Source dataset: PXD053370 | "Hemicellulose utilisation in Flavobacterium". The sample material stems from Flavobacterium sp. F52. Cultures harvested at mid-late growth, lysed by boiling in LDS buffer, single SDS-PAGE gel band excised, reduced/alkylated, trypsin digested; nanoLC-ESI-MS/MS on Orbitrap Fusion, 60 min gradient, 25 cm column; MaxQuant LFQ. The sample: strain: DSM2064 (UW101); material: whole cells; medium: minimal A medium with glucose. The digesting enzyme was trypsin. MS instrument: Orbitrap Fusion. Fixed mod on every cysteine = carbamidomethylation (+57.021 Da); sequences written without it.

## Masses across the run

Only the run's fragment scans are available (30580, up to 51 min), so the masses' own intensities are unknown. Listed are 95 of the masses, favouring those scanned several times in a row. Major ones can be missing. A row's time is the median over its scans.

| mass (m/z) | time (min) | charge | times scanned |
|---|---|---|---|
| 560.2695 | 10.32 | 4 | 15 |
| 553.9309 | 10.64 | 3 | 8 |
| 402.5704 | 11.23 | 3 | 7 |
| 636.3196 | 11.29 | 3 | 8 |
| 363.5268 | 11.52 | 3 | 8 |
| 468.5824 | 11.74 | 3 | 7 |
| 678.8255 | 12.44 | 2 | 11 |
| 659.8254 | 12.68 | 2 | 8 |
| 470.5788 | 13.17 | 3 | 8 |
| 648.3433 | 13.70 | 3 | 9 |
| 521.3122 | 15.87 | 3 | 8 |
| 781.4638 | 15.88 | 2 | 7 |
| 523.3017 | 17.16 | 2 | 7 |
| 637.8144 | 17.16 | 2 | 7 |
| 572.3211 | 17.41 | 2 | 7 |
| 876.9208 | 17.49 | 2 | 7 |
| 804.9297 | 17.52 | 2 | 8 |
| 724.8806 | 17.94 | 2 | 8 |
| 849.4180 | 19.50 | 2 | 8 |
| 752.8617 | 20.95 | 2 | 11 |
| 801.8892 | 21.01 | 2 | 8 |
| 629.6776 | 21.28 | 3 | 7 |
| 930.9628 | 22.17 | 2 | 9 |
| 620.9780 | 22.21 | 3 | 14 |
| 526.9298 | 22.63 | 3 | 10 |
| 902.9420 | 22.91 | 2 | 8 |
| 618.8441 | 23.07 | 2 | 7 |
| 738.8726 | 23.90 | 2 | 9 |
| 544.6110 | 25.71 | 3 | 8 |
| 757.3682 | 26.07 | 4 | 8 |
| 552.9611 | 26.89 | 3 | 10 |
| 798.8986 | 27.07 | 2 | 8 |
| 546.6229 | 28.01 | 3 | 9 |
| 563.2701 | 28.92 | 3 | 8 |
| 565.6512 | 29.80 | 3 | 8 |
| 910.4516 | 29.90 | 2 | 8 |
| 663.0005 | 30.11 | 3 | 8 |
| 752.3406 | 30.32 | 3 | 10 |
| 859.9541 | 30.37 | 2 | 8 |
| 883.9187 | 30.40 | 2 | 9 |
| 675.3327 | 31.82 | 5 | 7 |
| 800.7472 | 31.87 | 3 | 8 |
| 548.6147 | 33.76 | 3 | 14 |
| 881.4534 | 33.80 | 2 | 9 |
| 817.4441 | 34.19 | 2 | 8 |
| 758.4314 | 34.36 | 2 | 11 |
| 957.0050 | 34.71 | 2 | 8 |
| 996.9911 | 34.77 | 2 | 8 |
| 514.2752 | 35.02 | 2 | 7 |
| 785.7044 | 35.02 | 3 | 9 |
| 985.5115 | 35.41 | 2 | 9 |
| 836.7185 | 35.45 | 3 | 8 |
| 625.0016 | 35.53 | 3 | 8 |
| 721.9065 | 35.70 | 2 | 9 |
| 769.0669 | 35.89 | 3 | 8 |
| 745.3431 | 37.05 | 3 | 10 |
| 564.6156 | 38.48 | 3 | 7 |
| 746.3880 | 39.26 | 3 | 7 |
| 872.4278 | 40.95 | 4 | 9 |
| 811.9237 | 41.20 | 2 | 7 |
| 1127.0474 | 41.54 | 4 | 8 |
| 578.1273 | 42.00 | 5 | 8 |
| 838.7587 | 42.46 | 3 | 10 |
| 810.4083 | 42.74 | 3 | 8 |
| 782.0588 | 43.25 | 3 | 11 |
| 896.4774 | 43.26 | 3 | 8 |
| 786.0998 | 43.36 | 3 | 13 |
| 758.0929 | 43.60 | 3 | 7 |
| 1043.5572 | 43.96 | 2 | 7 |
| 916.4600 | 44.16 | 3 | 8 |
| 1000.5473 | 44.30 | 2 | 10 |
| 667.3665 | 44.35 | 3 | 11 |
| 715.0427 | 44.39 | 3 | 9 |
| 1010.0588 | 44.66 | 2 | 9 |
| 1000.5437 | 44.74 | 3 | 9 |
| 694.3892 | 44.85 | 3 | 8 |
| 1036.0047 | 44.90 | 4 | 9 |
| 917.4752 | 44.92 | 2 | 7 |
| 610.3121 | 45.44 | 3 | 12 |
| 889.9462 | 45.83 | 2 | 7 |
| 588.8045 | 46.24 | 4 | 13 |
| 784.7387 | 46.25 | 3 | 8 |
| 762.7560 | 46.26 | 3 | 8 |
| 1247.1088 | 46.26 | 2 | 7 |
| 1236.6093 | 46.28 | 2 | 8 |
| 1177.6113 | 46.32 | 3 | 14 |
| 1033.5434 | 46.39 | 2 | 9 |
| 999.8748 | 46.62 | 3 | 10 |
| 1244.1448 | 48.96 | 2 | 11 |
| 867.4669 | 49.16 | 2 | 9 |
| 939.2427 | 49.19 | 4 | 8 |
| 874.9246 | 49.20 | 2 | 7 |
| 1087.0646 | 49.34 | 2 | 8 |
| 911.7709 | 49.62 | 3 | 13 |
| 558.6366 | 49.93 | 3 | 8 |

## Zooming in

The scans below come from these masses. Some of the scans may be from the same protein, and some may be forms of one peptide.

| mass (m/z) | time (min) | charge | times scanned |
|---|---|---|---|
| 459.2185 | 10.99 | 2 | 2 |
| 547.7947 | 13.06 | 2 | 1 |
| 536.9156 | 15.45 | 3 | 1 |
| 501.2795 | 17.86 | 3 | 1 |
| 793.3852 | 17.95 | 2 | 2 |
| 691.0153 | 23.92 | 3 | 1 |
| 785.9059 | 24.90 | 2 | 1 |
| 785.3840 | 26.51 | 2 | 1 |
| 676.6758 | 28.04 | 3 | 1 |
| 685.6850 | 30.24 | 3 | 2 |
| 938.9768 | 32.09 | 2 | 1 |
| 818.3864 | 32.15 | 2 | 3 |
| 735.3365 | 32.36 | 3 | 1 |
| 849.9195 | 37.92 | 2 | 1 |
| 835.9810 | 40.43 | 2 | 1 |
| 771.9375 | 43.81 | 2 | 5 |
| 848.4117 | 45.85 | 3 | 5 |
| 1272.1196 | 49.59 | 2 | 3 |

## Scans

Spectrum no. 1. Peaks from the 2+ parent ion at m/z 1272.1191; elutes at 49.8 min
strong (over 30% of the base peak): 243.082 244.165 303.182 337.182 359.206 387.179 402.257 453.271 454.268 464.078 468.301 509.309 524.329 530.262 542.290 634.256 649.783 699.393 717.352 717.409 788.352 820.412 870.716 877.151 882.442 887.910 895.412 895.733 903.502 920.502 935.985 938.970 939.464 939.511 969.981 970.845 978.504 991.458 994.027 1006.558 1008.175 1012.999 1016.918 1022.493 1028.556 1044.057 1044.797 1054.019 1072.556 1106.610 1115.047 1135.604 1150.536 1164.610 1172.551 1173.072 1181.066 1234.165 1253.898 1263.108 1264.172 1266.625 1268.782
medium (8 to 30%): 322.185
Proposed peptides:
1. TVDFGFNLGAGYHFTDNVSVNLR	low, 60%
Annotated peaks: 938.970 is y17++; 939.464 is y17++ isotope; 1022.493 is b10+; 1164.610 is y10+; 1263.108 is precursor-H2O++

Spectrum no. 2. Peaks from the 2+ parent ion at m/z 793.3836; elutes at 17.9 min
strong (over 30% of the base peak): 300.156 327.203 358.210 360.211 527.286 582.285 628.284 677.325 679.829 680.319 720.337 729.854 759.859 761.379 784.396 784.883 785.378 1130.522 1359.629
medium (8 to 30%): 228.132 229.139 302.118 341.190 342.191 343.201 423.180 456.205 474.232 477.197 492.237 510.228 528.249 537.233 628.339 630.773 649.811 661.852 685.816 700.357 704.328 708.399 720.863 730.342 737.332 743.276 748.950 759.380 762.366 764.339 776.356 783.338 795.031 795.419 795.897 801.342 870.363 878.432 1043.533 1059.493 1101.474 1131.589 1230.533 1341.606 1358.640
Proposed peptides:
1. NIVEAANTVM(ox)EHNK	fairly high, 90%
Annotated peaks: 228.132 is b2+; 300.156 is int VEA; 327.203 is b3+; 510.228 is y4-NH3+; 527.286 is b5+; 679.829 is y12++; 720.337 is b13++; 784.396 is precursor-H2O++; 784.883 is precursor-NH3++; 785.378 is precursor-NH3++ isotope; 1059.493 is b10+; 1130.522 is y10+; 1341.606 is y12-NH3+; 1358.640 is y12+

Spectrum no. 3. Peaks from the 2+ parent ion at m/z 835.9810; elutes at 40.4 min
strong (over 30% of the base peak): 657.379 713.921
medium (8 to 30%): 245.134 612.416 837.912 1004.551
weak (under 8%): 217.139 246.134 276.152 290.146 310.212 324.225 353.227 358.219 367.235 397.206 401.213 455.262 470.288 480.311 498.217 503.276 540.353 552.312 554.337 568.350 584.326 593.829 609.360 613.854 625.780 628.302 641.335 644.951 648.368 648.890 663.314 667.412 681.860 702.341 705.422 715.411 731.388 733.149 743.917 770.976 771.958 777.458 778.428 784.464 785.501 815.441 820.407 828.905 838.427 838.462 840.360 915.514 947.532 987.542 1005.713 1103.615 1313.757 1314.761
Proposed peptides:
1. MILPIVGYGDPVLRK	high, 99%
Protein: Peptide deformylase (def, A0A1G5DVI7, Flavobacterium anhuiense)
Annotated peaks: 217.139 is a2+; 245.134 is b2+; 310.212 is int PIV; 324.225 is int ILP; 358.219 is b3+; 367.235 is int PIVG; 455.262 is b4+; 540.353 is a5+; 552.312 is y10++; 568.350 is b5+; 612.416 is y5+; 648.368 is y12-H2O++; 657.379 is y12++; 667.412 is b6+; 713.921 is y13++; 784.464 is y7+; 947.532 is y8+; 1004.551 is y9+; 1103.615 is y10+; 1313.757 is y12+

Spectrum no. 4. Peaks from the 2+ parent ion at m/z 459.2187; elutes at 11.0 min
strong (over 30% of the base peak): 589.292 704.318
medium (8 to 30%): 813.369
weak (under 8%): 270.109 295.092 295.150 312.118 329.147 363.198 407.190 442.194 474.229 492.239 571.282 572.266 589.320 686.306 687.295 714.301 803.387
Proposed peptides:
1. NVDPETSR	high, 99%
Annotated peaks: 295.150 is y5++; 312.118 is b3-NH3+; 329.147 is b3+; 363.198 is y3+; 474.229 is y4-H2O+; 492.239 is y4+; 571.282 is y5-H2O+; 572.266 is y5-NH3+; 589.292 is y5+; 686.306 is y6-H2O+; 687.295 is y6-NH3+; 704.318 is y6+; 803.387 is y7+

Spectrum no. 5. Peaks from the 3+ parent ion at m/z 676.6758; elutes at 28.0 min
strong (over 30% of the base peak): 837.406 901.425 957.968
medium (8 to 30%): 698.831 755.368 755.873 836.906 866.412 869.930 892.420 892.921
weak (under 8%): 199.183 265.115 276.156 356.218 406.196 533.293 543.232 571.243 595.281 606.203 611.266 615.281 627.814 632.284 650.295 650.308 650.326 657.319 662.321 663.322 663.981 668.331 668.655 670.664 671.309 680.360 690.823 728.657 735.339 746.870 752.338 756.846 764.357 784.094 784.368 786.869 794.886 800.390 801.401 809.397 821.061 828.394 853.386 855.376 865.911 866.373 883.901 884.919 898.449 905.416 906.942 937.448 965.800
Proposed peptides:
1. IIEYINESEKEFEKEK	high, 99%
Annotated peaks: 199.183 is a2+; 276.156 is y2+; 356.218 is b3+; 406.196 is int IEY; 533.293 is y4+; 670.664 is precursor-H2O+++; 680.360 is y5+; 698.831 is y11++; 746.870 is y12-NH3++; 755.368 is y12++; 755.873 is y12++ isotope; 809.397 is y6+; 828.394 is y13-NH3++; 836.906 is y13++; 837.406 is y13++ isotope; 892.420 is y14-H2O++; 892.921 is y14-NH3++; 901.425 is y14++; 957.968 is y15++

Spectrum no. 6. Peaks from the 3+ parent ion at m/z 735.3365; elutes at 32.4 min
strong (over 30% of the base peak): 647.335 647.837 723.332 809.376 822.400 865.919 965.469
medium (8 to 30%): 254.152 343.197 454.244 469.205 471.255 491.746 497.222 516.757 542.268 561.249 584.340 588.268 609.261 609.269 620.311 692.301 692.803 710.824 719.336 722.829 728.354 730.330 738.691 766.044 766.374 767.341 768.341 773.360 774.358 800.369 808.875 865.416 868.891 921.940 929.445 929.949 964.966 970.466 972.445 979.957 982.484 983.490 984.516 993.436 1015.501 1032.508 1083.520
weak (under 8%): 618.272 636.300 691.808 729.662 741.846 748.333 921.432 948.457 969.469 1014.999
Proposed peptides:
1. NMTKYEPEQNFVSYYYK	high, 99%
Annotated peaks: 469.205 is int PEQN; 497.222 is b8++; 542.268 is y8++; 561.249 is b9++; 609.269 is b10-H2O++; 618.272 is b10++; 636.300 is y4+; 691.808 is b11++; 710.824 is y11-NH3++; 719.336 is y11++; 723.332 is y5+; 729.662 is precursor-NH3+++; 767.341 is b6+; 822.400 is y6+; 929.445 is y14++; 969.469 is y7+; 970.466 is y7+ isotope; 979.957 is y15++; 993.436 is b8+; 1083.520 is y8+

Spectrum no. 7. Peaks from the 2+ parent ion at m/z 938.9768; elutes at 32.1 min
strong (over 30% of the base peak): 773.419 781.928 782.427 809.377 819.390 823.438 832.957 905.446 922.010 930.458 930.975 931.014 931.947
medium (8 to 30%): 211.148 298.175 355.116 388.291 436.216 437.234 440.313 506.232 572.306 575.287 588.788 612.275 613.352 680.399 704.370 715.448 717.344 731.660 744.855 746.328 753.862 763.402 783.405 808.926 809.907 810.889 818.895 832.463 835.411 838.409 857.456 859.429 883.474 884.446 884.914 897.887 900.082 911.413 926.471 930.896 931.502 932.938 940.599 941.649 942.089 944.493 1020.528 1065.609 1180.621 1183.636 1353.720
Proposed peptides:
1. LKELEDMIAAKEEAMR	fairly high, 90%
Protein: OmpA/MotB domain-containing protein (NU08_2995, A0A444VX17, Flavobacterium anhuiense)
Annotated peaks: 506.232 is y4+; 575.287 is y10++; 613.352 is b5+; 744.855 is y13-H2O++; 753.862 is y13++; 809.377 is y14-H2O++; 905.446 is y8+; 930.458 is precursor-NH3++

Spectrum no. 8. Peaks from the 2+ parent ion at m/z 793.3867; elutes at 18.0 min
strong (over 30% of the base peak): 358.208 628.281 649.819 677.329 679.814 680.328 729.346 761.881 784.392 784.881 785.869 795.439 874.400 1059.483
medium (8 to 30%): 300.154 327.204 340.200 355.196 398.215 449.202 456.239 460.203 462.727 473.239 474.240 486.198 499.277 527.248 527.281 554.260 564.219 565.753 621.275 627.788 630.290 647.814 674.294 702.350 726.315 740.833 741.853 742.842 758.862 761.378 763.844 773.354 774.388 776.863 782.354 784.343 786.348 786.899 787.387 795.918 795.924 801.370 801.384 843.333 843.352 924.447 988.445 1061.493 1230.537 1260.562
Same precursor as scan 2 and at about the same time. The peaks in common include that scan's b3+, b5+ and y12++.
Proposed peptides:
1. NIVEAANTVM(ox)EHNK	high, 99%
Annotated peaks: 300.154 is int VEA; 327.204 is b3+; 398.215 is y3+; 456.239 is b4+; 527.248 is y4+; 527.281 is b5+; 565.753 is y10++; 621.275 is y11-H2O++; 630.290 is y11++; 647.814 is y12-CH4SO++; 674.294 is y5+; 679.814 is y12++; 761.378 is precursor-CH4SO++; 773.354 is y6+; 784.392 is precursor-H2O++; 784.881 is precursor-NH3++; 874.400 is y7+; 924.447 is y8-CH4SO+; 988.445 is y8+; 1059.483 is y9+

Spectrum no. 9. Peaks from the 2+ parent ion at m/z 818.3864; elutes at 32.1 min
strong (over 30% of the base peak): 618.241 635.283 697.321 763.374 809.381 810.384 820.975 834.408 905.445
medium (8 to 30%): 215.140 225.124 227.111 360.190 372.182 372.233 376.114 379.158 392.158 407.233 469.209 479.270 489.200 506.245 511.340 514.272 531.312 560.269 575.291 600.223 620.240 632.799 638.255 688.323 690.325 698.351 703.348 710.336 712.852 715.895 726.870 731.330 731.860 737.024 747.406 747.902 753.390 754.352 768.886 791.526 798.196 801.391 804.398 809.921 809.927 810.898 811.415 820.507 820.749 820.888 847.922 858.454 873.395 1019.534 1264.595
Against scan 7, the neutral mass is about 241.18 Da lighter. Shared peaks include that scan's y4+, y8+ and y10++.
Proposed peptides:
1. ELEDMIAAKEEAMR	high, 99%
Protein: OmpA/MotB domain-containing protein (NU08_2995, A0A444VX17, Flavobacterium anhuiense)
Annotated peaks: 215.140 is a2+; 225.124 is b2-H2O+; 372.182 is b3+; 376.114 is int EDM; 489.200 is int LEDM; 506.245 is y4+; 575.291 is y10++; 600.223 is b5-H2O+; 618.241 is b5+; 632.799 is y11++; 635.283 is y5+; 688.323 is y12-H2O++; 697.321 is y12++; 731.330 is b6+; 763.374 is y6+; 809.381 is precursor-H2O++; 834.408 is y7+; 873.395 is b8+; 905.445 is y8+; 1264.595 is y11+

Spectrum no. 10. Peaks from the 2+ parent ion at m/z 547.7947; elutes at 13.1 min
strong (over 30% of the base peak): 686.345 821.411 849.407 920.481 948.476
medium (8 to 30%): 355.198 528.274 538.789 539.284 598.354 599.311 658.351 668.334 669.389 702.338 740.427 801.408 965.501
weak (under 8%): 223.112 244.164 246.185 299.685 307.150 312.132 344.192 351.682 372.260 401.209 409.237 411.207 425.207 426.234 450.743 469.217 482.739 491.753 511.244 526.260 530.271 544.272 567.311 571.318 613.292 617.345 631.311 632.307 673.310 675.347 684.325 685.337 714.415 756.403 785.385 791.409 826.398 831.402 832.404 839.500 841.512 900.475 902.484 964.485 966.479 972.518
Proposed peptides:
1. LREEASYVK	high, 99%
Protein: UvrABC system protein A (SAMN02927916_1489, A0ABY0LIG4, Flavobacterium anhuiense)
Annotated peaks: 425.207 is b7++; 482.739 is y8-NH3++; 511.244 is b4-NH3+; 528.274 is b4+; 538.789 is precursor-H2O++; 539.284 is precursor-NH3++; 567.311 is y5+; 571.318 is a5+; 599.311 is b5+; 658.351 is a6+; 668.334 is b6-H2O+; 686.345 is b6+; 821.411 is a7+; 831.402 is b7-H2O+; 849.407 is b7+; 920.481 is a8+; 948.476 is b8+

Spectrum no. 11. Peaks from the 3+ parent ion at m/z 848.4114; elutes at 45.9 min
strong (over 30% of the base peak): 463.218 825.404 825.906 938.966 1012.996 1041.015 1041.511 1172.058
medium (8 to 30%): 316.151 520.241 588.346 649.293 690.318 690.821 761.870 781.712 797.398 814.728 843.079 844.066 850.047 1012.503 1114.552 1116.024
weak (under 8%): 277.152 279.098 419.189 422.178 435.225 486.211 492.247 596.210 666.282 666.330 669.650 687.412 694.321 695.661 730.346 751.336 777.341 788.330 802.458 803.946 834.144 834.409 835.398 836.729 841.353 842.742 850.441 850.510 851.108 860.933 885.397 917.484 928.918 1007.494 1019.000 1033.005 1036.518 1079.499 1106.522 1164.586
Proposed peptides:
1. TVDFGFNLGAGYHFTDNVSVNLR	fairly high, 90%
Annotated peaks: 316.151 is b3+; 419.189 is int VDFG; 435.225 is a4+; 463.218 is b4+; 492.247 is a5+; 520.241 is b5+; 588.346 is y5+; 649.293 is b6-H2O+; 687.412 is y6+; 690.318 is b13++; 690.821 is b13++ isotope; 781.712 is y21+++; 814.728 is y22+++; 825.404 is y15++; 825.906 is y15++ isotope; 842.742 is precursor-NH3+++; 843.079 is precursor-NH3+++ isotope; 928.918 is b17++; 938.966 is y17++; 1012.503 is y18++; 1012.996 is y18++ isotope; 1041.015 is y19++; 1041.511 is y19++ isotope; 1079.499 is b11+; 1114.552 is y20++; 1164.586 is y10+; 1172.058 is y21++

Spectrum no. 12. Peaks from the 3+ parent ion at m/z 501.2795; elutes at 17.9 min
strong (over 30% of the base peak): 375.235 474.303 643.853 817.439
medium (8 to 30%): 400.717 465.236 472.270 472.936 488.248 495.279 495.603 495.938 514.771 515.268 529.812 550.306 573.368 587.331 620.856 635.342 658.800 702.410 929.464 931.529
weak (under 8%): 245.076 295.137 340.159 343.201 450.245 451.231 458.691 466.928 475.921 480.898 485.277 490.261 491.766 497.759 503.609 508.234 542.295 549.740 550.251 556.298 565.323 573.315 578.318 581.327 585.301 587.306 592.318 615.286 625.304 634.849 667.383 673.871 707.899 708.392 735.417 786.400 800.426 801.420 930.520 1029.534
Proposed peptides:
1. SKNNKLDEVVLSR	high, 99%
Annotated peaks: 245.076 is int DE; 343.201 is b6++; 375.235 is y3+; 400.717 is b7++; 465.236 is b8++; 472.270 is y12+++; 474.303 is y4+; 495.279 is precursor-H2O+++; 495.603 is precursor-NH3+++; 495.938 is precursor-NH3+++ isotope; 514.771 is b9++; 515.268 is b9++ isotope; 529.812 is y9++; 573.368 is y5+; 578.318 is y10-NH3++; 634.849 is y11-H2O++; 635.342 is y11-NH3++; 643.853 is y11++; 667.383 is b6-H2O+; 702.410 is y6+; 707.899 is y12++; 800.426 is b7+; 817.439 is y7+; 929.464 is b8+; 930.520 is y8+

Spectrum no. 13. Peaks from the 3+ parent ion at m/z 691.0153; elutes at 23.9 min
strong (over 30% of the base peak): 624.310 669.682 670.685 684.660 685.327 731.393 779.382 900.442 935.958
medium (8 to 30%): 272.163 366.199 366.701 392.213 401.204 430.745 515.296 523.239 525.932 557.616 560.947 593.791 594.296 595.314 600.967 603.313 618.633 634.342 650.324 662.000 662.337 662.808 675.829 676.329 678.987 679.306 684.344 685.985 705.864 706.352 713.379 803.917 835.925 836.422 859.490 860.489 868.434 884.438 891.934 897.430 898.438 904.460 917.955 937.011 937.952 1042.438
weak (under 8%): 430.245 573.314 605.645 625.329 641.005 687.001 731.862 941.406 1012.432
Proposed peptides:
1. SLAELM(ox)HEDVAKPEITGSK	high, 99%
Annotated peaks: 272.163 is b3+; 366.199 is y7++; 392.213 is y4+; 401.204 is b4+; 430.245 is y8++; 515.296 is y10++; 624.310 is y17+++; 634.342 is y6+; 669.682 is precursor-CH4SO+++; 705.864 is y13++; 713.379 is y7-H2O+; 731.393 is y7+; 779.382 is y14++; 835.925 is y15++; 836.422 is y15++ isotope; 859.490 is y8+; 891.934 is y16-NH3++; 900.442 is y16++; 935.958 is y17++; 1042.438 is b9+

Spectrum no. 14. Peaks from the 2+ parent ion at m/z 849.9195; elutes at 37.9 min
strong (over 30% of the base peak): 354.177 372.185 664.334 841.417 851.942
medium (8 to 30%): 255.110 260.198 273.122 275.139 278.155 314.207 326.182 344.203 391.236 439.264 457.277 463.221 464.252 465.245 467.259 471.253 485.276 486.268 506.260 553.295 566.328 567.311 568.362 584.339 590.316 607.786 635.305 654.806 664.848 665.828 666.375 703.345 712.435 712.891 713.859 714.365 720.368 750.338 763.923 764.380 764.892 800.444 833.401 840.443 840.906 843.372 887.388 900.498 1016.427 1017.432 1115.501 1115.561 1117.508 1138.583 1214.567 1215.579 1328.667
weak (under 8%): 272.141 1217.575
Proposed peptides:
1. GNTVIVVEHDEDIMK	high, 99%
Protein: UvrABC system protein A (SAMN02927916_1489, A0ABY0LIG4, Flavobacterium anhuiense)
Annotated peaks: 255.110 is b3-H2O+; 273.122 is b3+; 278.155 is y2+; 314.207 is int TVI; 354.177 is b4-H2O+; 372.185 is b4+; 391.236 is y3+; 457.277 is a5+; 465.245 is int VVEH; 467.259 is b5-H2O+; 485.276 is b5+; 506.260 is y4+; 566.328 is b6-H2O+; 567.311 is b6-NH3+; 584.339 is b6+; 607.786 is y10++; 635.305 is y5+; 654.806 is b12++; 664.334 is y11++; 666.375 is b7-NH3+; 713.859 is y12++; 750.338 is y6+; 764.380 is y13++; 840.906 is precursor-H2O++; 841.417 is precursor-NH3++; 887.388 is y7+; 1016.427 is y8+; 1017.432 is y8+ isotope; 1115.501 is y9+; 1214.567 is y10+

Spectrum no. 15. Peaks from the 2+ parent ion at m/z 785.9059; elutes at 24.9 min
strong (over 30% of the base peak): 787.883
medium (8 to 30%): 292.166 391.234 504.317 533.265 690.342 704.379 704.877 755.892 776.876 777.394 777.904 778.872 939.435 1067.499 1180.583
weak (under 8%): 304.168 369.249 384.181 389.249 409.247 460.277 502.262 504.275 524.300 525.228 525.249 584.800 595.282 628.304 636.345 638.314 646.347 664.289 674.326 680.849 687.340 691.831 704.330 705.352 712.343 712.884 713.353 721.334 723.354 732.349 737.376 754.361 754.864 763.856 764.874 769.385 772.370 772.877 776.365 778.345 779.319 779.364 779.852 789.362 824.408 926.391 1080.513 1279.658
Proposed peptides:
1. YKVLQDSYNALEK	high, 99%
Protein: OmpA/MotB domain-containing protein (NU08_2995, A0A444VX17, Flavobacterium anhuiense)
Annotated peaks: 292.166 is b2+; 391.234 is b3+; 460.277 is y4+; 504.317 is b4+; 525.249 is y9-H2O++; 704.379 is y12++; 704.877 is y12++ isotope; 737.376 is y6+; 777.394 is precursor-NH3++; 824.408 is y7+; 939.435 is y8+; 1067.499 is y9+; 1180.583 is y10+; 1279.658 is y11+

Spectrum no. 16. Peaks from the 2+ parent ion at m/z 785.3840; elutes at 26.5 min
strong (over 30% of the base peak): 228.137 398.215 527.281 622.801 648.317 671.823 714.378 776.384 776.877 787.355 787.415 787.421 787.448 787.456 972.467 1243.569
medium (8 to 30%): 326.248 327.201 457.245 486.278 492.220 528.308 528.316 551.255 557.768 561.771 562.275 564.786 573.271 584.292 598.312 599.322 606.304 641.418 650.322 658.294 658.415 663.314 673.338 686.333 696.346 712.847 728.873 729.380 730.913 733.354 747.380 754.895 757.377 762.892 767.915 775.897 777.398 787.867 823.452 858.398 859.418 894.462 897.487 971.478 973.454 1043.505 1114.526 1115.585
Compared with scan 2, the neutral mass is about 16.00 Da lighter. Shared peaks include scan 2's b2+, b3+ and b5+. Moved by the same mass, divided by the ion's charge: that scan's b10+ to 1043.505, y10+ to 1114.526, y12++ to 671.823.
Proposed peptides:
1. NIVEAANTVMEHNK	high, 99%
Annotated peaks: 228.137 is b2+; 327.201 is b3+; 398.215 is y3+; 527.281 is b5+; 557.768 is y10++; 598.312 is b6+; 658.294 is y5+; 663.314 is y12-NH3++; 671.823 is y12++; 757.377 is y6+; 776.384 is precursor-H2O++; 776.877 is precursor-NH3++; 858.398 is y7+; 894.462 is b9-H2O+; 972.467 is y8+; 1043.505 is b10+; 1114.526 is y10+; 1243.569 is y11+

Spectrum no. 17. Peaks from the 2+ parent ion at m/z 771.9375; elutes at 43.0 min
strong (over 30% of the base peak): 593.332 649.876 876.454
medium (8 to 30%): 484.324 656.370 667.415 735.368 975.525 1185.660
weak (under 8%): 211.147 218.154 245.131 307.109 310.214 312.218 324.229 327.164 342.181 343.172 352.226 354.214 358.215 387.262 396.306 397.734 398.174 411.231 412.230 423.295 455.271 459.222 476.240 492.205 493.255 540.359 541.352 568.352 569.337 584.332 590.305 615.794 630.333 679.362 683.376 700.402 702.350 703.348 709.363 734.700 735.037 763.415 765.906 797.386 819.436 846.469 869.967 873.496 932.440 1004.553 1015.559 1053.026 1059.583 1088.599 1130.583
Against scan 3, the neutral mass is about 128.09 Da lighter. Shared peaks include scan 3's b2+, b3+, b4+, b5+ and b6+. Moved by the same mass: that scan's y5+ to 484.324 (y4+ here), y7+ to 656.370 (y6+ here), y8+ to 819.436 (y7+ here), y9+ to 876.454 (y8+ here), y10+ to 975.525 (y9+ here).
Proposed peptides:
1. MILPIVGYGDPVLR	high, 99%
Protein: Peptide deformylase (def, A0A1G5DVI7, Flavobacterium anhuiense)
Annotated peaks: 245.131 is b2+; 310.214 is int PIV; 324.229 is int ILP; 358.215 is b3+; 423.295 is int LPIV; 455.271 is b4+; 484.324 is y4+; 540.359 is a5+; 568.352 is b5+; 584.332 is y11-H2O++; 593.332 is y11++; 649.876 is y12++; 656.370 is y6+; 667.415 is b6+; 763.415 is precursor-NH3++; 819.436 is y7+; 876.454 is y8+; 975.525 is y9+; 1088.599 is y10+; 1185.660 is y11+

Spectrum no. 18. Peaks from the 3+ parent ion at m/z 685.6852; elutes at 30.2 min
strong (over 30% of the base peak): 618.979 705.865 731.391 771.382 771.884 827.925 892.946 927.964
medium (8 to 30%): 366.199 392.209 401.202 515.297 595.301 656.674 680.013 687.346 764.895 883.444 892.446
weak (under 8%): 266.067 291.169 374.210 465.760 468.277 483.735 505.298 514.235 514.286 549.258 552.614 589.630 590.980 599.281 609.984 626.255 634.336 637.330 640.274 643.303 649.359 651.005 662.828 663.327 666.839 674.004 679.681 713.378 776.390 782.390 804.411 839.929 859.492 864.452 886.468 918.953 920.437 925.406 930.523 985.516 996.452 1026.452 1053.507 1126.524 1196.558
Compared with scan 13, this peptide measures about 15.99 Da lighter. Recurring here: scan 13's b4+, y4+, y6+, y7+, y7++, y8+, y10++ and y13++. Shifted by that mass, divided by the ion's charge: scan 13's b9+ to 1026.452, y14++ to 771.382, y15++ to 827.925, y16++ to 892.446, y17++ to 927.964.
Proposed peptides:
1. SLAELMHEDVAKPEITGSK	high, 99%
Annotated peaks: 291.169 is y3+; 366.199 is y7++; 392.209 is y4+; 401.202 is b4+; 465.760 is y9++; 468.277 is int KPEI; 505.298 is y5+; 514.286 is b5+; 515.297 is y10++; 595.301 is y16+++; 618.979 is y17+++; 634.336 is y6+; 637.330 is y12++; 656.674 is y18+++; 662.828 is b12++; 663.327 is b12++ isotope; 679.681 is precursor-H2O+++; 680.013 is precursor-NH3+++; 705.865 is y13++; 713.378 is y7-H2O+; 731.391 is y7+; 771.382 is y14++; 771.884 is y14++ isotope; 782.390 is b7+; 827.925 is y15++; 859.492 is y8+; 883.444 is y16-H2O++; 892.446 is y16++; 892.946 is y16++ isotope; 918.953 is y17-H2O++; 927.964 is y17++; 930.523 is y9+; 1026.452 is b9+; 1196.558 is b11+

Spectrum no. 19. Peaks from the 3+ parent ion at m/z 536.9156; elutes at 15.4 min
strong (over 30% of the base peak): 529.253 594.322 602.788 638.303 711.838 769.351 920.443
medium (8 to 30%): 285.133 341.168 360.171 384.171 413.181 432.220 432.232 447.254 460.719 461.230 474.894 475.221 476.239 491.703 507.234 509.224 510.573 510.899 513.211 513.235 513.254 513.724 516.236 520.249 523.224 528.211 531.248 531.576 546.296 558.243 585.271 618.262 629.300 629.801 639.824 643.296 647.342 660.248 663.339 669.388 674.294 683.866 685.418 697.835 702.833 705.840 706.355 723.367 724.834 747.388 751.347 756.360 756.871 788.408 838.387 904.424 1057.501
Proposed peptides:
1. ADFAFHGSETENKR	high, 99%
Protein: Glucose--fructose oxidoreductase (gfo_1, A0AAC9CX76, Flavobacterium anhuiense)
Annotated peaks: 285.133 is int FH; 460.719 is y8++; 474.894 is y12+++; 513.235 is y13+++; 520.249 is y9-H2O++; 523.224 is b10-H2O++; 529.253 is y9++; 531.248 is precursor-NH3+++; 546.296 is y4+; 602.788 is y10++; 629.300 is y11-H2O++; 629.801 is y11-NH3++; 638.303 is y11++; 647.342 is y5+; 702.833 is y12-H2O++; 711.838 is y12++; 769.351 is y13++; 920.443 is y8+; 1057.501 is y9+

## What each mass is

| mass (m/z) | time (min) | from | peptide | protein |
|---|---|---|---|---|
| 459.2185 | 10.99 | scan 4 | NVDPETSR | - |
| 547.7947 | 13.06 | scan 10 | LREEASYVK | UvrABC system protein A (A0ABY0LIG4) |
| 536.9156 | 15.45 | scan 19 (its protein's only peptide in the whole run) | ADFAFHGSETENKR | Glucose--fructose oxidoreductase (A0AAC9CX76) (rests on one peptide) |
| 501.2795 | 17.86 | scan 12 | SKNNKLDEVVLSR | - |
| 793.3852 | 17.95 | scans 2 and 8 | NIVEAANTVM(ox)EHNK | - |
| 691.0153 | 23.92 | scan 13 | SLAELM(ox)HEDVAKPEITGSK | - |
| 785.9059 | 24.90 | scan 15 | YKVLQDSYNALEK | OmpA/MotB domain-containing protein (A0A444VX17) |
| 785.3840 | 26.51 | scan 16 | NIVEAANTVMEHNK | - |
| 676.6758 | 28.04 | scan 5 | IIEYINESEKEFEKEK | - |
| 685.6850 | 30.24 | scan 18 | SLAELMHEDVAKPEITGSK | - |
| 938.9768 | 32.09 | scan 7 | LKELEDMIAAKEEAMR | OmpA/MotB domain-containing protein (A0A444VX17) |
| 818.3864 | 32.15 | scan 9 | ELEDMIAAKEEAMR | OmpA/MotB domain-containing protein (A0A444VX17) |
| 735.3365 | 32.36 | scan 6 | NMTKYEPEQNFVSYYYK | - |
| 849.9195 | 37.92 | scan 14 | GNTVIVVEHDEDIMK | UvrABC system protein A (A0ABY0LIG4) |
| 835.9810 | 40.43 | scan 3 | MILPIVGYGDPVLRK | def |
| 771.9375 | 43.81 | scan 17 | MILPIVGYGDPVLR | def |
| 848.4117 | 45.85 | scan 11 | TVDFGFNLGAGYHFTDNVSVNLR | - |
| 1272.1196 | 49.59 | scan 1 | TVDFGFNLGAGYHFTDNVSVNLR (uncertain) | - |

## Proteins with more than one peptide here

- Scans 3 and 17: 2 peptides of Peptide deformylase (def, A0A1G5DVI7, Flavobacterium anhuiense). These scans cover residues 1-15 of its 196 residues.
- Scans 7, 9 and 15: 3 peptides of OmpA/MotB domain-containing protein (NU08_2995, A0A444VX17, Flavobacterium anhuiense). These scans cover residues 88-100 and 141-156 of its 314 residues.
- Scans 10 and 14: 2 peptides of UvrABC system protein A (SAMN02927916_1489, A0ABY0LIG4, Flavobacterium anhuiense). These scans cover residues 405-413 and 529-543 of its 931 residues.